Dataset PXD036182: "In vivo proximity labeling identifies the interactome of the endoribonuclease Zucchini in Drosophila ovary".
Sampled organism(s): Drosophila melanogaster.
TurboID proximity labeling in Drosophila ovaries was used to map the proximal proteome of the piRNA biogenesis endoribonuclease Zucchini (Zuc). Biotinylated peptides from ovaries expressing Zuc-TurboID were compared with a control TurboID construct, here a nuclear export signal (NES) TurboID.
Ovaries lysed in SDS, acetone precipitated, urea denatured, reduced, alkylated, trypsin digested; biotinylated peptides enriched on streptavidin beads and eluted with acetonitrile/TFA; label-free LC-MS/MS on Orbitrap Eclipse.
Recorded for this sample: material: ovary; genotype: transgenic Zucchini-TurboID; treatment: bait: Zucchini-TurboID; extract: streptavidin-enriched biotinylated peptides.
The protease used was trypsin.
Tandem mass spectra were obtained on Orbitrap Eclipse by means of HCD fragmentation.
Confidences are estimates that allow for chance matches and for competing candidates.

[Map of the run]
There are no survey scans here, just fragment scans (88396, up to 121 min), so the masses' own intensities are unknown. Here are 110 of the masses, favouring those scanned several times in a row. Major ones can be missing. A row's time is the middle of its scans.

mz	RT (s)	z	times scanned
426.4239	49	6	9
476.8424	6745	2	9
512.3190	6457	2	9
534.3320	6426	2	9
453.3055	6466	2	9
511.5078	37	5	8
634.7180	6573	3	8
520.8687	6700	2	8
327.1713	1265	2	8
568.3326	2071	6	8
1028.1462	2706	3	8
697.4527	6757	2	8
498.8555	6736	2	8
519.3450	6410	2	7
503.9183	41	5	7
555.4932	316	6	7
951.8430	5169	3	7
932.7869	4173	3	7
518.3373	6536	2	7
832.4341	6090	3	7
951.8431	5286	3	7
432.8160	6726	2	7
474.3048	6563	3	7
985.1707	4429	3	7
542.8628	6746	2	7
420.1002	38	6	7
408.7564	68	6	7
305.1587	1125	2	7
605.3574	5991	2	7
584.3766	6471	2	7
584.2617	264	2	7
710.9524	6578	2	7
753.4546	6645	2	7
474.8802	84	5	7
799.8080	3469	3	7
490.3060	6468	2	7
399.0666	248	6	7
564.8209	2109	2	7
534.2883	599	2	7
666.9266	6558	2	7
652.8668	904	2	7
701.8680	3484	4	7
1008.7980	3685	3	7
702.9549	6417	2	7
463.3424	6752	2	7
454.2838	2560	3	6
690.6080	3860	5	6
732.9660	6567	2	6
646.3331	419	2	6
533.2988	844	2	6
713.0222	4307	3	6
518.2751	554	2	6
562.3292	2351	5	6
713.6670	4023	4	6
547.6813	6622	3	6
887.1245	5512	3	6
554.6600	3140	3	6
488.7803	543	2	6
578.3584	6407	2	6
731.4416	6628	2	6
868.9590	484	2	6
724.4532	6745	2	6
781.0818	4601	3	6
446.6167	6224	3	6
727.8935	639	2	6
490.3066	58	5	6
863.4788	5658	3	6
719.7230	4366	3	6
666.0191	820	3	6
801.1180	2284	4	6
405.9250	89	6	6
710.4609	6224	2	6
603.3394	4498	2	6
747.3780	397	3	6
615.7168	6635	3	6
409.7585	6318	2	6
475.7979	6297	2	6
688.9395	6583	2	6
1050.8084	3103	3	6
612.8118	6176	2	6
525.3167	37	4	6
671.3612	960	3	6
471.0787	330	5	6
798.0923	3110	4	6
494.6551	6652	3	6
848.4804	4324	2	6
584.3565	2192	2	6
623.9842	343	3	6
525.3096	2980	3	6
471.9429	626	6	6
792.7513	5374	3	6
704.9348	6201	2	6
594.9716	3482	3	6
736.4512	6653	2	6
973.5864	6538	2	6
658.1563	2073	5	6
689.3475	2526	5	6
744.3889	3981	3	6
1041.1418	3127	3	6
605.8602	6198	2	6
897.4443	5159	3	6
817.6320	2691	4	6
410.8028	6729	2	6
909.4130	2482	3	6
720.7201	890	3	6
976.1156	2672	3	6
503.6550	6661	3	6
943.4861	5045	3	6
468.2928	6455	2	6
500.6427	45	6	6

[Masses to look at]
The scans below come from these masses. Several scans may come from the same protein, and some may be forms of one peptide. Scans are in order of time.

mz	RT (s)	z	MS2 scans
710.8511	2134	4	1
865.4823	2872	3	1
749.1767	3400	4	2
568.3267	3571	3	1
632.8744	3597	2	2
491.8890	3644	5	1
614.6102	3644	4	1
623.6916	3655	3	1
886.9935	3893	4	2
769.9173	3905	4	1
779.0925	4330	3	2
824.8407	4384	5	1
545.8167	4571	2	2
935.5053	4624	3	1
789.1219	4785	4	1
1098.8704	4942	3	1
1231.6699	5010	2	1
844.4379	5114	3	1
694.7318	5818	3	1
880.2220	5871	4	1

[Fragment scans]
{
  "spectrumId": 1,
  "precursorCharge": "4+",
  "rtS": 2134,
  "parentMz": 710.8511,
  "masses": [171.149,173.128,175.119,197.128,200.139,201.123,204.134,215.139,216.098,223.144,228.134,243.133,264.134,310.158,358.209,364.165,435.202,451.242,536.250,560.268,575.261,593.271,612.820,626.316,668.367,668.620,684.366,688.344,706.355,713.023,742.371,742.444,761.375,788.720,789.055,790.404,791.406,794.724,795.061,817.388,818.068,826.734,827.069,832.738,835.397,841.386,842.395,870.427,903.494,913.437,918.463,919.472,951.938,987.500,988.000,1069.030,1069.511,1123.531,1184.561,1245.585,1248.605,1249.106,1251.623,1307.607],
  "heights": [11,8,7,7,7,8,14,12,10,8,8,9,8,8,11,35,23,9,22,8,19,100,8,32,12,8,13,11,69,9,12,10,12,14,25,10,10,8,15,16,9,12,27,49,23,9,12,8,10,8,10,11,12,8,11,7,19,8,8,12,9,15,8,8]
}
Fragment matches: a2 171.149, y2-18 200.139, y2-17 201.123, parent-18^4 706.355, y7 841.386, y16^2 951.938, y9 1069.511, y11 1307.607
Candidates:
#1 VVHAKGAGAFGYFEVTHDITQYC[Carbamidomethyl]AAK, probability 60%

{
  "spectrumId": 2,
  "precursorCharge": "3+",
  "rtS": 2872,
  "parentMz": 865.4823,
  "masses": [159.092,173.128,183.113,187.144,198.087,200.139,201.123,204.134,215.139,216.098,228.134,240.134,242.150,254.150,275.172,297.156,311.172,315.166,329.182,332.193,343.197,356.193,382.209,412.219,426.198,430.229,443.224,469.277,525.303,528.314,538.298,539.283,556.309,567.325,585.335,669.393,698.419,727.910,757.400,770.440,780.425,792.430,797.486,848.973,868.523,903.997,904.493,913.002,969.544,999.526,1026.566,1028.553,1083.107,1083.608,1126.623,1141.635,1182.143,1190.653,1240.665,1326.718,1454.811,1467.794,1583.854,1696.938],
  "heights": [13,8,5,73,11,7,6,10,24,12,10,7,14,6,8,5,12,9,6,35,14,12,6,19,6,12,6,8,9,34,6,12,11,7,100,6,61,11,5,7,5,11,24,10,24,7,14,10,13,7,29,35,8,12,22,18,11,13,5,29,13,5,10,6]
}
Fragment matches: int SI-28 173.128, int SI-18 183.113, a2 187.144, int QS-18 198.087, int IN-28 200.139, int SI 201.123, y2 204.134, b2 215.139, int QS 216.098, int IN 228.134, int LQ 242.150, int GPV 254.150, y3 275.172, int GPVG 311.172, y4-17 315.166, int LQS 329.182, y4 332.193, b3 343.197, int NLQ 356.193, int PVGAG 382.209, b4-18 412.219, b4 430.229, int QSIN 443.224, int INLQ 469.277, b5-18 525.303, y6 528.314, y7 585.335, y8 698.419, y15^2 727.910, b7 770.440, y16^2 792.430, y9 797.486, y17^2 848.973, y10 868.523, y18-18^2 903.997, y18-17^2 904.493, y18^2 913.002, y19^2 969.544, y20^2 1026.566, y11 1028.553, y21^2 1083.107, y21^2 isotope 1083.608, y22^2 1126.623, y12 1141.635, y23-17^2 1182.143, y23^2 1190.653, y14 1326.718, y15 1454.811, y16 1583.854, y17 1696.938
Candidates:
#1 TLQSINLQIEKGQLC[Carbamidomethyl]AVIGPVGAGK, probability 99%

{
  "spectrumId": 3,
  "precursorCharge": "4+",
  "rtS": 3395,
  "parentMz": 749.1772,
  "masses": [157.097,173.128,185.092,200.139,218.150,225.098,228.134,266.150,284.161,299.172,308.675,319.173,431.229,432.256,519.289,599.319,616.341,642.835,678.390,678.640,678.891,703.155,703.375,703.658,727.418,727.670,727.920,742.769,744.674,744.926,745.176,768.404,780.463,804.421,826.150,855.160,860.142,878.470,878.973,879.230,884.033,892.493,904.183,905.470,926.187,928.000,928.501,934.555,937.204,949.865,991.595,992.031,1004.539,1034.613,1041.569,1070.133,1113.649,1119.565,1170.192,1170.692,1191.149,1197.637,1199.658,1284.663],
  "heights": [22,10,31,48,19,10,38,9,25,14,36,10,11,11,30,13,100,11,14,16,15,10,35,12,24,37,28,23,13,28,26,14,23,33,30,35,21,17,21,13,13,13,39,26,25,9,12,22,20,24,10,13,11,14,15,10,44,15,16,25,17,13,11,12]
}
Fragment matches: a2 157.097, b2 185.092, y2-18 200.139, y2 218.150, int SH 225.098, b3-18 266.150, b3 284.161, b4 431.229, b13^2 642.835, y25^4 678.390, y25^4 isotope 678.640, y25^4 2nd isotope 678.891, y26^4 703.155, y27^4 727.418, y27^4 isotope 727.670, y27^4 2nd isotope 727.920, y21^3 742.769, parent-18^4 744.674, parent-17^4 744.926, parent-17^4 isotope 745.176, b7 768.404, y22^3 780.463, y23^3 826.150, y24^3 855.160, b24^3 860.142, y16^2 884.033, y25^3 904.183, b26^3 926.187, y17^2 934.555, y26^3 937.204, b27^3 949.865, y19^2 1034.613, y20^2 1070.133, y21^2 1113.649, y22^2 1170.192, y22^2 isotope 1170.692, b13 1284.663
Candidates:
#1 SPVFSHLSASLTGLAIIRSRQLQDVVAK, probability 99%

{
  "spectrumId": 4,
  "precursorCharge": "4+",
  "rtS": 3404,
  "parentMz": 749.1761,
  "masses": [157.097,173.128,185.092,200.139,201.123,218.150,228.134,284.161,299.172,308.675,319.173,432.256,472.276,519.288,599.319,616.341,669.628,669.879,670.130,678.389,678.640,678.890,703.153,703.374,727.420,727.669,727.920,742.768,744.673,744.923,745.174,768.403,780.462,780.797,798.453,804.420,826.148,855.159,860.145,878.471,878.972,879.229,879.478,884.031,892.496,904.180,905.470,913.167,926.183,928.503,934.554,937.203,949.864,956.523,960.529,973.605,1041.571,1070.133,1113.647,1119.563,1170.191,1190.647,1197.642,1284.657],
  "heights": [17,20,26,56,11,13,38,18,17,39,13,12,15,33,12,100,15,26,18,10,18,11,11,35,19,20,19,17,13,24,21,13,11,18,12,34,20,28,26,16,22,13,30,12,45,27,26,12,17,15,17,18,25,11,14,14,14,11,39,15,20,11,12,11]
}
Same precursor as scan 3 and at about the same time. The peaks in common include scan 3's y22^3, y23^3, y24^3, y25^3, y25^4, y26^3, y26^4 and y27^4.
Fragment matches: a2 157.097, b2 185.092, y2-18 200.139, y2-17 201.123, y2 218.150, b3 284.161, y25^4 678.389, y25^4 isotope 678.640, y25^4 2nd isotope 678.890, y26^4 703.153, y27^4 727.420, y27^4 isotope 727.669, y27^4 2nd isotope 727.920, y21^3 742.768, parent-18^4 744.673, parent-17^4 744.923, parent-17^4 isotope 745.174, b7 768.403, y22^3 780.462, y22^3 isotope 780.797, y23^3 826.148, y24^3 855.159, b24^3 860.145, y16^2 884.031, y25^3 904.180, b26^3 926.183, y17^2 934.554, y26^3 937.203, b27^3 949.864, b19-18^2 960.529, y20^2 1070.133, y21^2 1113.647, y22^2 1170.191, b13 1284.657
Candidates:
#1 SPVFSHLSASLTGLAIIRSRQLQDVVAK, probability 90%

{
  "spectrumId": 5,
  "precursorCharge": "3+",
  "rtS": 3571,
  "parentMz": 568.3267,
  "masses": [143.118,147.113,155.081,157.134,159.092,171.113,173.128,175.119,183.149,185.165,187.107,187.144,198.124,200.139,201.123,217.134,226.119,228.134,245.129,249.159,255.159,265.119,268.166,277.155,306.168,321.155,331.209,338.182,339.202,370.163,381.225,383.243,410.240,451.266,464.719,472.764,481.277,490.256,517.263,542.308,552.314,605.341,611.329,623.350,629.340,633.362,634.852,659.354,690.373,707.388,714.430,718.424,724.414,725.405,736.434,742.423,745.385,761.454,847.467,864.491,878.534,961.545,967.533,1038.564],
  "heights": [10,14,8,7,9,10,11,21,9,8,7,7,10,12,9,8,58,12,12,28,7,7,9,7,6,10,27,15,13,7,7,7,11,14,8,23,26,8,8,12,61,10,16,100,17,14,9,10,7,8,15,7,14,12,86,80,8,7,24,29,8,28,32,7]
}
Fragment matches: imm(W) 159.092, int LS-28 173.128, y1 175.119, int PQ-28 198.124, int NL-28 200.139, int LS 201.123, int PQ 226.119, int NL 228.134, int LY-28 249.159, int LY 277.155, b5-18^2 306.168, y2-17 321.155, y2 338.182, int LPQ 339.202, int PQLA 410.240, y3 451.266, y8-17^2 472.764, y8^2 481.277, b4 542.308, y4 552.314, y5-18 605.341, b5-18 611.329, y5 623.350, b5 629.340, a6 714.430, y6-18 718.424, b6-18 724.414, y6 736.434, b6 742.423, y7-17 847.467, y7 864.491, y8 961.545, b8 967.533
Candidates:
#1 KWNLSLPQLATLYR, probability 99%

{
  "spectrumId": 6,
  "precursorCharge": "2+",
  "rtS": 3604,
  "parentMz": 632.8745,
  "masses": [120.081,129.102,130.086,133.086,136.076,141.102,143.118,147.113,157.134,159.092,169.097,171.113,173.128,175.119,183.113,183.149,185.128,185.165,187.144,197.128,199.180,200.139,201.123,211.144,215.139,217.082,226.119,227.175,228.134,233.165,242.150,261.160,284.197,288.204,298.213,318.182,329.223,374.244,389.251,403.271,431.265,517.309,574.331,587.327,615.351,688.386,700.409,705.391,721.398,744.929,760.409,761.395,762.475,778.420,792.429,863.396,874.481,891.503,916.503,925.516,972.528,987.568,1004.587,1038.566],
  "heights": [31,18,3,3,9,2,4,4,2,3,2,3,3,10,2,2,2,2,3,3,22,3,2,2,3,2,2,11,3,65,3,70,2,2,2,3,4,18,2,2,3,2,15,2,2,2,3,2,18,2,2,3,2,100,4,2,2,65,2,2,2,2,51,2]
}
Fragment matches: imm(F) 120.081, int IG-28 143.118, int IG 171.113, y1 175.119, int TL-28 187.144, int TL-18 197.128, int II-28 199.180, int TL 215.139, int II 227.175, a2 233.165, b2 261.160, int IIG 284.197, y2 288.204, int IGF 318.182, b3 374.244, y3 389.251, int IIGF 431.265, y4 517.309, y5 574.331, y6 721.398, y7-18 760.409, y7-17 761.395, y7 778.420, y8-17 874.481, y8 891.503, y9-17 987.568, y9 1004.587
Candidates:
#1 FIIIGFGQTLR, probability 99%

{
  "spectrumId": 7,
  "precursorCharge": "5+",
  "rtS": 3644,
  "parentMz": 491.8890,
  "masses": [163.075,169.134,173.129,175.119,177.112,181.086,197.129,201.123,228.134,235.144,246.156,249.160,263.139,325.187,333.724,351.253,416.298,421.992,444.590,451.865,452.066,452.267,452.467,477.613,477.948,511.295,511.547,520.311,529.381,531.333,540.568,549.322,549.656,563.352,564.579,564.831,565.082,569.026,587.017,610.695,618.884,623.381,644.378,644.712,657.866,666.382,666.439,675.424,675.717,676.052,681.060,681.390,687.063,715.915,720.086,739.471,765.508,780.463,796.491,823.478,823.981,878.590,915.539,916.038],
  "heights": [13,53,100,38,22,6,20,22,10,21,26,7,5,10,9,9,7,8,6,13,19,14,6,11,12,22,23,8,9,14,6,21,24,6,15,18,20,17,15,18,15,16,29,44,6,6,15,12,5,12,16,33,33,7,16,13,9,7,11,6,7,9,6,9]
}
Fragment matches: a2 173.129, y1 175.119, b2 201.123, int PVQ 325.187, y11^3 444.590, y20^5 451.865, y20^5 isotope 452.066, y20^5 2nd isotope 452.267, y20^5 3rd isotope 452.467, y12^3 477.613, y12^3 isotope 477.948, y13^3 520.311, y14^3 549.322, y14^3 isotope 549.656, y15^3 587.017, y16^3 610.695, y5 644.378, y11-17^2 657.866, y11^2 666.382, y18^3 687.063, y12^2 715.915, y19^3 720.086, y14^2 823.478, y14^2 isotope 823.981, y16^2 915.539, y16^2 isotope 916.038
Candidates:
#1 TVPVQTALSKVTSVLRMRIAER, probability 99%
Likely interfering peptide: VYLNKLNMILVHILKR [z=4] - b2 263.139, y3 416.298, y4 529.381, y5 666.439, y6 765.508, y7 878.590

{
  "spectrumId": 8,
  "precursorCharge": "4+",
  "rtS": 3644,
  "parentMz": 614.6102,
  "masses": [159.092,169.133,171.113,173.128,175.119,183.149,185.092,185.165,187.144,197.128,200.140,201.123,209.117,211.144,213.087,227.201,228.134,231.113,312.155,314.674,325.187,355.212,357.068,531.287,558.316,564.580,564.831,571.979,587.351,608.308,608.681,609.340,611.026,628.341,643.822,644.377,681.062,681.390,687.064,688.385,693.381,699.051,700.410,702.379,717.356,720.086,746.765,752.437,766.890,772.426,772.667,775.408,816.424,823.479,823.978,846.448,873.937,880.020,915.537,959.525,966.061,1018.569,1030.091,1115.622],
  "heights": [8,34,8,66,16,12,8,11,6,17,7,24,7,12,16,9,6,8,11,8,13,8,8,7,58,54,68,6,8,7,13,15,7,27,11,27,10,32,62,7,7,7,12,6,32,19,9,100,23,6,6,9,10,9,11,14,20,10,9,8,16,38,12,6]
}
The same neutral mass as scan 7, at another charge and at about the same time. Recurring here: scan 7's b2, y1, y5, y14^2, y16^2, y18^3 and y19^3.
Fragment matches: a2 173.128, y1 175.119, b2 201.123, int PVQ 325.187, y20^4 564.580, y20^4 isotope 564.831, y5 644.377, y18^3 687.064, y19^3 720.086, y20^3 752.437, y14^2 823.479, y14^2 isotope 823.978, y15^2 880.020, y16^2 915.537, y17^2 966.061, y18^2 1030.091
Candidates:
#1 TVPVQTALSKVTSVLRMRIAER, probability 90%

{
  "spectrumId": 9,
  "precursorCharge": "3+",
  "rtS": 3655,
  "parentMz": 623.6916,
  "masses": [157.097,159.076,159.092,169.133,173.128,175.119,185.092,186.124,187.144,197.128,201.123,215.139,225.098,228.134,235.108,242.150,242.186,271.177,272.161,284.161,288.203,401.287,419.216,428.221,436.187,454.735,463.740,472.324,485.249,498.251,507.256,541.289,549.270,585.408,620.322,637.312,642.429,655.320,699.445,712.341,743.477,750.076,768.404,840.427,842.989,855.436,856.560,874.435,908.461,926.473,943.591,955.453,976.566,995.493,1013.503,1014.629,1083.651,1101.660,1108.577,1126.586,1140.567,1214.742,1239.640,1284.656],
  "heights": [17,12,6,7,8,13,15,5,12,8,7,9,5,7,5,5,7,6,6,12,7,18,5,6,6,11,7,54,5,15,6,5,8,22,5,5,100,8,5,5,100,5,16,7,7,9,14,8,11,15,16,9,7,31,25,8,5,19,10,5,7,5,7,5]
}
Relative to scan 4, this peptide measures about 1124.62 Da lighter. Shared peaks include scan 4's b2, b3, b7 and b13.
Fragment matches: a2 157.097, int SA 159.076, int PV-28 169.133, int LS-28 173.128, y1 175.119, b2 185.092, int LT-28 187.144, int PV 197.128, int LS 201.123, int LT 215.139, int SH 225.098, int FS 235.108, int GLA 242.150, y2-17 271.177, int LSA 272.161, b3 284.161, y2 288.203, y3 401.287, b8-18^2 419.216, b8^2 428.221, b9-18^2 454.735, b9^2 463.740, y4 472.324, int FSHL 485.249, b10-18^2 498.251, b10^2 507.256, y5 585.408, b6-18 637.312, y6 642.429, b6 655.320, y7 743.477, b7 768.404, y16^2 842.989, b8 855.436, y8 856.560, b9-18 908.461, b9 926.473, y9 943.591, b10-18 995.493, b10 1013.503, y10 1014.629, y11-18 1083.651, y11 1101.660, b11-18 1108.577, b11 1126.586, y12 1214.742, b13 1284.656
Candidates:
#1 SPVFSHLSASLTGLAIIR, probability 99%

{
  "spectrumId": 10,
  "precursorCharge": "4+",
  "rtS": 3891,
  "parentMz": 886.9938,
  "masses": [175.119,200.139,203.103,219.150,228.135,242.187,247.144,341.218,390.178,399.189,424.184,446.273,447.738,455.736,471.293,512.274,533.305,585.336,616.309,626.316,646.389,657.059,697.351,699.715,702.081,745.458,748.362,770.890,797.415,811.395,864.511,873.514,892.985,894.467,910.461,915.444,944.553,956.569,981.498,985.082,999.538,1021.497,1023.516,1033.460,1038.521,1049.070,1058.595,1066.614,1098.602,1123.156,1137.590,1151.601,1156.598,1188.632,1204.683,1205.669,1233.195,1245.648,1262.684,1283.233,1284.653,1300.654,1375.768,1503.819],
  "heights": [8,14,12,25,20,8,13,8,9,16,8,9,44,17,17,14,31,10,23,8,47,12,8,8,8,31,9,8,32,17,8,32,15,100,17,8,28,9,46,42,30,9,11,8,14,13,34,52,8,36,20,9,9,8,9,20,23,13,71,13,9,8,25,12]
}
Fragment matches: a2 200.139, b2 228.135, int LK 242.187, b3 341.218, int PPDN 424.184, y8^2 447.738, y4 471.293, y5 585.336, b18^3 657.059, y7 797.415, b15^2 864.511, y8 894.467, b17^2 956.569, y9 981.498, b18^2 985.082, b19^2 1066.614, b20^2 1123.156, y11 1137.590, b21^2 1204.683, b22^2 1233.195, y12 1300.654
Candidates:
#1 NILKKFVTISDLRAQIAGYLYGVSPPDNPQVK, probability 90%
Likely interfering peptide: FVPSVDINANVQIGFNAQVLSTGLR [z=3] - y1 175.119, b2 247.144, y4 446.273, y5 533.305, y6 646.389, y7 745.458, y8 873.514, y9 944.553, y10 1058.595, b11 1156.598, y11 1205.669, y12 1262.684, b12 1284.653, y13 1375.768, y14 1503.819

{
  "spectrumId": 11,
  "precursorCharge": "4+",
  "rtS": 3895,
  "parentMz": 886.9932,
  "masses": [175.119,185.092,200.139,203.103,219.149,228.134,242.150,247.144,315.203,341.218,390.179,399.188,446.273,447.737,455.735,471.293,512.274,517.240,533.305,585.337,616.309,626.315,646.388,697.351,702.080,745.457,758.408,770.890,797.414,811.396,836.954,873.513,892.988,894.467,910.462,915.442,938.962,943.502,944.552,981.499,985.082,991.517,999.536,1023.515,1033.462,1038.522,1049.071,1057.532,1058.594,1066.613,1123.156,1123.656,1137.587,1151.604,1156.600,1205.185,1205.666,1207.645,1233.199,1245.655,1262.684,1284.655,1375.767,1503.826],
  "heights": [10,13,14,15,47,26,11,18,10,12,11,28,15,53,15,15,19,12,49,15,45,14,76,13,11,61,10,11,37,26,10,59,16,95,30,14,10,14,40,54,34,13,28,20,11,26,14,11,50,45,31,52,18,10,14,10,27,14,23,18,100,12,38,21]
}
The same precursor as scan 10 and at about the same time. The peaks in common include scan 10's b22^2, y4, y5, y7, y8, y8^2, y9 and y11.
Fragment matches: a2 200.139, b2 228.134, int IAG 242.150, b3 341.218, y8^2 447.737, y4 471.293, y5 585.337, y7 797.414, y8 894.467, y9 981.499, b18^2 985.082, b19^2 1066.613, b20^2 1123.156, b20^2 isotope 1123.656, y11 1137.587, b22^2 1233.199
Candidates:
#1 NILKKFVTISDLRAQIAGYLYGVSPPDNPQVK, probability 90%
Likely interfering peptide: FVPSVDINANVQIGFNAQVLSTGLR [z=3] - y1 175.119, b2 247.144, y4 446.273, y5 533.305, y6 646.388, y7 745.457, b7 758.408, y8 873.513, y9 944.552, b10 1057.532, y10 1058.594, b11 1156.600, y11 1205.666, y12 1262.684, b12 1284.655, y13 1375.767, y14 1503.826

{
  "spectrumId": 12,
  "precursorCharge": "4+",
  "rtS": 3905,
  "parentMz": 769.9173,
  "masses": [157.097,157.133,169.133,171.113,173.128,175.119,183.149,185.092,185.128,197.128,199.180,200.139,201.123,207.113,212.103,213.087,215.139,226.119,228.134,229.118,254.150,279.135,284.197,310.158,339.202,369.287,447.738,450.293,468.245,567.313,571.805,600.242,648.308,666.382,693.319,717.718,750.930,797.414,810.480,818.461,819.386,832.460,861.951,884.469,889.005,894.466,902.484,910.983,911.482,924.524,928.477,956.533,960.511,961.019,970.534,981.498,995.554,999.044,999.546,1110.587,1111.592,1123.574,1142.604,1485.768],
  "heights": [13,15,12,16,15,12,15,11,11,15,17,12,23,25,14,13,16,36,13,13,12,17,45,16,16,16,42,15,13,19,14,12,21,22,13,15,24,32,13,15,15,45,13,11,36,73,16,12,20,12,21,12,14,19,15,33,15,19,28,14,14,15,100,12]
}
Against scan 11, this peptide measures about 468.30 Da lighter. Shared peaks include scan 11's y7, y8, y8^2 and y9. Shifted by that mass, divided by the ion's charge: scan 11's b18^2 to 750.930 (b14^2 here), b19^2 to 832.460 (b15^2 here), b20^2 to 889.005 (b16^2 here), b22^2 to 999.044 (b18^2 here).
Fragment matches: y8^2 447.738, b14^2 750.930, y7 797.414, b15^2 832.460, b16^2 889.005, y8 894.466, b17^2 970.534, y9 981.498, b18^2 999.044, b18^2 isotope 999.546
Candidates:
#1 KFVTISDLRAQIAGYLYGVSPPDNPQVK, probability 90%

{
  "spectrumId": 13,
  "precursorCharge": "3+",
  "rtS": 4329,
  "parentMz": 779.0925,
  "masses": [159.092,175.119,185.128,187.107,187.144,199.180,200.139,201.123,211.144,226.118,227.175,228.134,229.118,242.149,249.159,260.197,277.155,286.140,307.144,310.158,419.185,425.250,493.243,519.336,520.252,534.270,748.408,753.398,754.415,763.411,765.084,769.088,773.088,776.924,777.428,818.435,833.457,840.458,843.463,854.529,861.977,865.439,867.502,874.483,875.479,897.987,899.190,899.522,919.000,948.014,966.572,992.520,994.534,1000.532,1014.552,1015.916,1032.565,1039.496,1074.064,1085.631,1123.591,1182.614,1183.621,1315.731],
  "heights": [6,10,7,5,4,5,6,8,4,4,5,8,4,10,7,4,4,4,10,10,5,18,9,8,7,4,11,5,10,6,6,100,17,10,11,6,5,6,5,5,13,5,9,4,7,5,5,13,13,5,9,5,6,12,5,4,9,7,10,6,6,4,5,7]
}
Fragment matches: a2 200.139, b2 228.134, y6 754.415, parent-18^3 773.088, y14^2 833.457, y19-18^2 1074.064, b10-18 1123.591
Candidates:
#1 [Carbamidomethyl]-IGLNSKMPSRFPPVVFYTPK, probability 35%

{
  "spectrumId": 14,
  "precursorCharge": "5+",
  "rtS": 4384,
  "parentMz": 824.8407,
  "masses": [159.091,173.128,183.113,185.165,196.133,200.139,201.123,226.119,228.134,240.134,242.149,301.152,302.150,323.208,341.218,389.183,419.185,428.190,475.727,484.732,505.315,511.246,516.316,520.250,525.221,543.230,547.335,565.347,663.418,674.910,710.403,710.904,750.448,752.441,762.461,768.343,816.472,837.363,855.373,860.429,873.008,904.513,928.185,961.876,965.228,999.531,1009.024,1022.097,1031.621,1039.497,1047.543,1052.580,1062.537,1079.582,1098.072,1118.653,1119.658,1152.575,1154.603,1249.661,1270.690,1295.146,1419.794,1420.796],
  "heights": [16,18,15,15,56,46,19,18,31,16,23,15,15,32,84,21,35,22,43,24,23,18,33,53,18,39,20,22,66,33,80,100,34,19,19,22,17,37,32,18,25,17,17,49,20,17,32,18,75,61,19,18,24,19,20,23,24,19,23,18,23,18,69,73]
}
Fragment matches: int SL-28 173.128, int SL-18 183.113, int NL-28 200.139, int SL 201.123, int PQ 226.119, int NL 228.134, int LQ 242.149, int PGF 302.150, y3-18 323.208, y3 341.218, int PGFS 389.183, b8-18^2 419.185, b8^2 428.190, b9-18^2 475.727, b9^2 484.732, b10-18^2 511.246, y10^2 516.316, b10^2 520.250, b5-18 525.221, b5 543.230, y6 663.418, y14^2 710.403, y14^2 isotope 710.904, y7 750.448, b7 768.343, b8-18 837.363, b8 855.373, y10 1031.621, b10 1039.497, y11 1118.653, y11 isotope 1119.658, b11 1152.575, y14 1419.794, y14 isotope 1420.796
Candidates:
#1 NGHSFPQSLALSTLQFLSVC[Carbamidomethyl]KSANLPGFSPALSPPKPPK, probability 90%

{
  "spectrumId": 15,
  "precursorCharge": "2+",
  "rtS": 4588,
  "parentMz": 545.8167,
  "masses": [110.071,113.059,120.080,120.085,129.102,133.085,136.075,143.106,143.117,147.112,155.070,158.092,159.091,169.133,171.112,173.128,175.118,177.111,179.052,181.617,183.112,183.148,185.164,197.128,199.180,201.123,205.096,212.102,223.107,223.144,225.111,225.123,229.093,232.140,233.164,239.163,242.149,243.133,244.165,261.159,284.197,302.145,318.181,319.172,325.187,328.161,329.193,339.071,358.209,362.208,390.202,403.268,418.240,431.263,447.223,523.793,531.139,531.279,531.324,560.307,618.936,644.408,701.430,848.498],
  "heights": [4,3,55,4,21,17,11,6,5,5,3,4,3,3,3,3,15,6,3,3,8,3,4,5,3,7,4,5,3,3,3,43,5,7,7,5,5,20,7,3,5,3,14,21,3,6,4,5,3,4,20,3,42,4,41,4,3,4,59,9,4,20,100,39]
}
Fragment matches: imm(F) 120.080, int GL-28 143.117, y1-17 158.092, int GL 171.112, y1 175.118, int FG 205.096, b2-18 225.123, y2 232.140, int LF-28 233.164, b2 243.133, int LF 261.159, int GLI 284.197, y3-17 302.145, int LFG 318.181, y3 319.172, a3 362.208, b3 390.202, y4 418.240, int LFGL 431.263, b4 447.223, y5 531.324, b5 560.307, y6 644.408, y7 701.430, y8 848.498
Candidates:
#1 [Acetyl]-SLFGLIVSGR, probability 99%

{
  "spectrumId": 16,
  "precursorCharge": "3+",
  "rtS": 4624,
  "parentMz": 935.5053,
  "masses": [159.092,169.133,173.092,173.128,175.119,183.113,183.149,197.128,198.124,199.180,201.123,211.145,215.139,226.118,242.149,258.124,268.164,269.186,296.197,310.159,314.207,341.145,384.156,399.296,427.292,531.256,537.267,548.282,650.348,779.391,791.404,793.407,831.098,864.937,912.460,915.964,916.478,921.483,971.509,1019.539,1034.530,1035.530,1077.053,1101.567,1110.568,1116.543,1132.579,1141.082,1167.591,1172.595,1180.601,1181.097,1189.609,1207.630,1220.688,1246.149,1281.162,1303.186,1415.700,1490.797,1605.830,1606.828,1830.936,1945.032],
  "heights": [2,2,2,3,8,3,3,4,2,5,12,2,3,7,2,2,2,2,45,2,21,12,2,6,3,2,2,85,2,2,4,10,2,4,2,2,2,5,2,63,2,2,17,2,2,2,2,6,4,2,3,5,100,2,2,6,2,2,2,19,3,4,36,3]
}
Fragment matches: int PV-28 169.133, int AT 173.092, a2 173.128, y1 175.119, b2-18 183.113, int IP-28 183.149, int PV 197.128, b2 201.123, int IP 211.145, int TI 215.139, y3^2 226.118, b3-18 296.197, b3 314.207, int PQD 341.145, a4 399.296, b4 427.292, y4-17 531.256, int PQDPV 537.267, y4 548.282, int PQDPVL 650.348, y13^2 791.404, y21^3 831.098, y14^2 864.937, y15^2 921.483, y17^2 1019.539, y18^2 1077.053, y19-17^2 1132.579, y19^2 1141.082, y20-18^2 1180.601, y20-17^2 1181.097, y20^2 1189.609, y21^2 1246.149
Candidates:
#1 ISIIPQDPVLFSATIRYNLDPFER, probability 99%

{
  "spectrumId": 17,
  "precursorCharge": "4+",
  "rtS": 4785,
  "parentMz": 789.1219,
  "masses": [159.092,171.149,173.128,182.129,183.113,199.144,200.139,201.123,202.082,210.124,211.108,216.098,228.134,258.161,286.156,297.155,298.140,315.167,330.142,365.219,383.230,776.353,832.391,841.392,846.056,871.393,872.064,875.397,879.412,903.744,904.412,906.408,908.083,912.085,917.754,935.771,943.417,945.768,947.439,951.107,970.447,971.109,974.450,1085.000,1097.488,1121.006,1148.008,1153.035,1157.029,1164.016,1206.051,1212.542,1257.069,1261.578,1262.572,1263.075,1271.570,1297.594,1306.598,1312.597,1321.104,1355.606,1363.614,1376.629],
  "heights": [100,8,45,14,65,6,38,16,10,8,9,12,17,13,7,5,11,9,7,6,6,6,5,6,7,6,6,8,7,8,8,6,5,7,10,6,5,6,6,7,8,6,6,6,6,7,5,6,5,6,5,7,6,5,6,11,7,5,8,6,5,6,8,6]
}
Fragment matches: -
Candidates: no peptide assigned

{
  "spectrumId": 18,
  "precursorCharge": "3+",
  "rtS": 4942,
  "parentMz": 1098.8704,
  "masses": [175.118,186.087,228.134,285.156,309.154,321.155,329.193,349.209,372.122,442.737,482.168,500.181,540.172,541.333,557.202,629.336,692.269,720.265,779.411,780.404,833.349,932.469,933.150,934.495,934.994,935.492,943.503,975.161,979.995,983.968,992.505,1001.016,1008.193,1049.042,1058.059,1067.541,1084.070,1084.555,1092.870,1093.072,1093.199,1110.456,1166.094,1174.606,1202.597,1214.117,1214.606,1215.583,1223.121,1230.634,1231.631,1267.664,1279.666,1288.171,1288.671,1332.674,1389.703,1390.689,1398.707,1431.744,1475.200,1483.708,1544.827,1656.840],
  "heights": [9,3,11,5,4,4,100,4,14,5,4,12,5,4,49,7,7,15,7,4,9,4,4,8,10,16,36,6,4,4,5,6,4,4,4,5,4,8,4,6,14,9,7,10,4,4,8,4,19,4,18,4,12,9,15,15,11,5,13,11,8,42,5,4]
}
Fragment matches: y1 175.118, int QG 186.087, int VQ 228.134, int VQG 285.156, y3 329.193, b3 372.122, y8^2 442.737, b4-18 482.168, b4 500.181, b5-17 540.172, b5 557.202, a6 692.269, b6 720.265, y14^2 780.404, b7 833.349, y17-18^2 934.495, y17-17^2 934.994, y17-17^2 isotope 935.492, y17^2 943.503, y26^3 975.161, y18-17^2 992.505, y18^2 1001.016, y27^3 1008.193, y19-17^2 1049.042, y20-18^2 1084.070, y20-17^2 1084.555, parent-18^3 1092.870, y20^2 1093.072, parent-17^3 1093.199, b9 1110.456, y21-17^2 1166.094, y21^2 1174.606, y22-17^2 1223.121, y22^2 1231.631, y23-17^2 1279.666, y23^2 1288.171, y23^2 isotope 1288.671, y11 1332.674, y25-17^2 1389.703, y12 1431.744, b26-17^2 1475.200, b26^2 1483.708
Candidates:
#1 C[Pyro-carbamidomethyl]EVQGYINYAIDNVLAGVRYERVQGDGPR, probability 70%

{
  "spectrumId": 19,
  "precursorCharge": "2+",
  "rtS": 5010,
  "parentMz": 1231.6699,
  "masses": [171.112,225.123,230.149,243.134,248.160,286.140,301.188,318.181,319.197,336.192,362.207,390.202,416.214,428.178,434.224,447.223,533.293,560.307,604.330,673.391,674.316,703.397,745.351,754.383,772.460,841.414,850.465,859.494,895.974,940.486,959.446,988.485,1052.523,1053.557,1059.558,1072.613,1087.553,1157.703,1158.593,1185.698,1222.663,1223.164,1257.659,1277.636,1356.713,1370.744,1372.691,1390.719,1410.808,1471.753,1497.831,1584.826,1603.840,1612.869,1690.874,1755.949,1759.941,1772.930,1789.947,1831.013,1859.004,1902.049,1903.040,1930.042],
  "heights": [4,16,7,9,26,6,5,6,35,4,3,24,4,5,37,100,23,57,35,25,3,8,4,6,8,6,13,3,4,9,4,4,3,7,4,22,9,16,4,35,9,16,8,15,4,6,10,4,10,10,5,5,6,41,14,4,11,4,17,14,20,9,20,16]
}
Relative to scan 15, the neutral mass is about 1371.71 Da heavier. Recurring here: that scan's b2, b3, b4 and b5. Shifted by that mass: that scan's y2 to 1603.840 (y15 here), y3 to 1690.874 (y16 here), y4 to 1789.947 (y17 here), y5 to 1903.040 (y18 here).
Fragment matches: int GL 171.112, b2-18 225.123, y2-18 230.149, b2 243.134, y2 248.160, int AVD 286.140, y3-18 301.188, int LFG 318.181, y3 319.197, a3 362.207, b3 390.202, y4-18 416.214, int PQSD 428.178, y4 434.224, b4 447.223, y5 533.293, b5 560.307, y6 604.330, b6 673.391, int PQSDFV 674.316, y7 703.397, b7 772.460, y8 850.465, b8 859.494, y10 1052.523, b10 1072.613, a11 1157.703, b11 1185.698, parent-18^2 1222.663, parent-17^2 1223.164, y12 1277.636, y13 1390.719, b13 1410.808, b14 1497.831, y15 1603.840, b15 1612.869, y16 1690.874, b16 1759.941, y17-17 1772.930, y17 1789.947, a17 1831.013, b17 1859.004, a18 1902.049, y18 1903.040, b18 1930.042
Candidates:
#1 [Acetyl]-SLFGLIVSGRLPQSDFVAVDATK, probability 99%

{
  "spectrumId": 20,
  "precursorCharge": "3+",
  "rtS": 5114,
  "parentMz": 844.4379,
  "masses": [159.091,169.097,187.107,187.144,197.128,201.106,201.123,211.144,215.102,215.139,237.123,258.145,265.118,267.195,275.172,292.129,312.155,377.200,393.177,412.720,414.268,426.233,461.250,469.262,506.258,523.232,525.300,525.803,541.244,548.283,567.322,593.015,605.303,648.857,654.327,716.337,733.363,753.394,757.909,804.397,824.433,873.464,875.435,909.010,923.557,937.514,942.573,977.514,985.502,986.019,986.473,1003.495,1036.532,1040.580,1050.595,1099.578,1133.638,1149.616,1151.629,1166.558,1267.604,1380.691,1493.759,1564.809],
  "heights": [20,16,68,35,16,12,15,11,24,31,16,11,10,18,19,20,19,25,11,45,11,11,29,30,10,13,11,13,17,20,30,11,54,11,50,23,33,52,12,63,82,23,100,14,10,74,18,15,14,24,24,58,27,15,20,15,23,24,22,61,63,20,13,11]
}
Fragment matches: imm(W) 159.091, a2 187.107, int VP 197.128, b2 215.102, int TY-28 237.123, y2-17 258.145, int TY 265.118, y2 275.172, int YQ 292.129, b3 312.155, int TYQ 393.177, y3 461.250, int LTYQ 506.258, int PMGPSA 541.244, y4 548.283, y5 605.303, y6-17 716.337, y6 733.363, y7 804.397, y8 875.435, y9-17 986.473, y9 1003.495, y10 1166.558, y11 1267.604, y12 1380.691, y14 1564.809
Candidates:
#1 DVPMGPSAIVALLTYQAAQGSWQK, probability 99%
Likely interfering peptide: TLLDKC[Carbamidomethyl]PLVKTIIYIEDQLQK [z=3] - b2 215.139, y7 873.464, y8 1036.532, b9 1040.580, y9 1149.616

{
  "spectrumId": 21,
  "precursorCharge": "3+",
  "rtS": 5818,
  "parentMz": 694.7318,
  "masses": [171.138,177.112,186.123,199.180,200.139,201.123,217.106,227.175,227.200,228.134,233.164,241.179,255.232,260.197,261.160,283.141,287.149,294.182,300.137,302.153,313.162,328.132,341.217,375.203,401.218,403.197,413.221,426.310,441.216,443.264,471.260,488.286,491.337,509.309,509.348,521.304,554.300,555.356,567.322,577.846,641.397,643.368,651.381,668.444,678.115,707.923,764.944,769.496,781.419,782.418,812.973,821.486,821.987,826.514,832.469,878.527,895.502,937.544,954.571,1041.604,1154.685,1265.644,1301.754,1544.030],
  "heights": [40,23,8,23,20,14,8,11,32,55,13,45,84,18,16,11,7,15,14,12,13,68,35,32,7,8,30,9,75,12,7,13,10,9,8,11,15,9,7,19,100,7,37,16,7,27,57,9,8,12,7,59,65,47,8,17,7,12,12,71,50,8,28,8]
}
Fragment matches: int GK 186.123, int LL-28 199.180, int LN-28 200.139, int LS 201.123, int LL 227.175, int LN 228.134, int LF-28 233.164, y2 260.197, int LF 261.160, int PGQ 283.141, a3 300.137, b3 328.132, int LLN 341.217, int NLF 375.203, a4 413.221, b4 441.216, int LNLF 488.286, y10^2 521.304, b5 554.300, y11^2 577.846, y6 641.397, y12^2 651.381, y13^2 707.923, y14^2 764.944, y7 769.496, b7 781.419, y15-17^2 812.973, y15^2 821.486, y15^2 isotope 821.987, y8 826.514, y9-17 937.544, y9 954.571, y10 1041.604, y11 1154.685, y12 1301.754
Candidates:
#1 C[Pyro-carbamidomethyl]ALLLNLFLSQGKPGQVLK, probability 70%

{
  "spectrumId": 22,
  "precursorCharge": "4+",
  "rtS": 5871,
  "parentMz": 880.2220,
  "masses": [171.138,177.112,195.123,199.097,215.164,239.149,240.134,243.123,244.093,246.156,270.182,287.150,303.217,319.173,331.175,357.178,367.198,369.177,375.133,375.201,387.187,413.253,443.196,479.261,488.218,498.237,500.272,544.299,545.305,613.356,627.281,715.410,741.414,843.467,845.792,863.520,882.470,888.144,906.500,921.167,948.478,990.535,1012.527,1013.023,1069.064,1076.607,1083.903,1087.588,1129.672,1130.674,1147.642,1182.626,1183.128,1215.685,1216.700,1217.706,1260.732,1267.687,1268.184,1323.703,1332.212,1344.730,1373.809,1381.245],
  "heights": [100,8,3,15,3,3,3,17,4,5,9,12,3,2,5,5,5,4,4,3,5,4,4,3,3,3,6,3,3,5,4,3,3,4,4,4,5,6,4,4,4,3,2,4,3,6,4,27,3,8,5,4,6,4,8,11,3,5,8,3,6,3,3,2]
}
Fragment matches: y2 246.156, b3 270.182, int NEL 357.178, int MNE 375.133, y3 375.201, int IMNE 488.218, b5-17 498.237, y10^2 544.299, y5 545.305, b6-17 627.281, y7 715.410, y8 843.467, y23^3 888.144, y24^3 921.167, y16^2 948.478, y9 990.535, y17^2 1012.527, y17^2 isotope 1013.023, y18^2 1069.064, y10 1087.588, y20^2 1182.626, y20^2 isotope 1183.128, y11 1215.685, y22^2 1267.687, y22^2 isotope 1268.184, y12 1344.730, y24^2 1381.245
Candidates:
#1 VGIMNELVQGIQVIKMYAWEKPFQAVVAEAR, probability 99%

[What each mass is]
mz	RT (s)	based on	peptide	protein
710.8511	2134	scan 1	VVHAKGAGAFGYFEVTHDITQYC[Carbamidomethyl]AAK (uncertain)	Cat, if the peptide is right
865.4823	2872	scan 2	TLQSINLQIEKGQLC[Carbamidomethyl]AVIGPVGAGK	RE51716p (A8WHL5)
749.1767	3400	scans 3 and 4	SPVFSHLSASLTGLAIIRSRQLQDVVAK	RE51716p (A8WHL5)
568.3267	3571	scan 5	KWNLSLPQLATLYR	Prp8
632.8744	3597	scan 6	FIIIGFGQTLR	Glycogen debranching enzyme (C7LAB1)
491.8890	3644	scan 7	TVPVQTALSKVTSVLRMRIAER	RE51716p (A8WHL5)
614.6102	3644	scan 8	TVPVQTALSKVTSVLRMRIAER	RE51716p (A8WHL5)
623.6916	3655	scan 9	SPVFSHLSASLTGLAIIR	RE51716p (A8WHL5)
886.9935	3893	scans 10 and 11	NILKKFVTISDLRAQIAGYLYGVSPPDNPQVK	Prp8
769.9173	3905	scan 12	KFVTISDLRAQIAGYLYGVSPPDNPQVK	Prp8
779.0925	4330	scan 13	[Carbamidomethyl]-IGLNSKMPSRFPPVVFYTPK (only a guess)	Prp8, if the peptide is right
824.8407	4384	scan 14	NGHSFPQSLALSTLQFLSVC[Carbamidomethyl]KSANLPGFSPALSPPKPPK	Glycogen debranching enzyme (C7LAB1)
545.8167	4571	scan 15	[Acetyl]-SLFGLIVSGR	CG13926
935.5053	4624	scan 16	ISIIPQDPVLFSATIRYNLDPFER	RE51716p (A8WHL5)
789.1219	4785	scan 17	unassigned	-
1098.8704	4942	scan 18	C[Pyro-carbamidomethyl]EVQGYINYAIDNVLAGVRYERVQGDGPR (uncertain)	Glycogen debranching enzyme (C7LAB1), if the peptide is right
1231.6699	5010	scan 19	[Acetyl]-SLFGLIVSGRLPQSDFVAVDATK	CG13926
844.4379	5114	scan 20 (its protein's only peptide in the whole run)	DVPMGPSAIVALLTYQAAQGSWQK	Esp (rests on one peptide)
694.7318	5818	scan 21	C[Pyro-carbamidomethyl]ALLLNLFLSQGKPGQVLK (uncertain)	GH07301p (Q9W0J9), if the peptide is right
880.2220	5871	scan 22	VGIMNELVQGIQVIKMYAWEKPFQAVVAEAR	RE51716p (A8WHL5)

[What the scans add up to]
- Scans 2, 3, 4, 7, 8, 9, 16 and 22: 6 peptides of RE51716p (CG5789, A8WHL5). These scans cover residues 326-347, 352-382, 512-536, 995-1022 and 1213-1236 of its 1402 residues.
- Scans 5, 10, 11 and 12: 3 peptides of Pre-mRNA-processing-splicing factor 8 (Prp8, A1Z8U0). These scans cover residues 286-299 and 2169-2200 of its 2396 residues. Scan 13 may belong here too.
- Scans 6 and 14: 2 peptides of Glycogen debranching enzyme (CG9485-RB, C7LAB1). These scans cover residues 1148-1186 and 1229-1239 of its 1640 residues. Scan 18 may belong here too.
- Scans 15 and 19: 2 peptides of Protein OPI10 homolog (CG13926, Q9W0C7). These scans cover residues 2-24 of its 197 residues.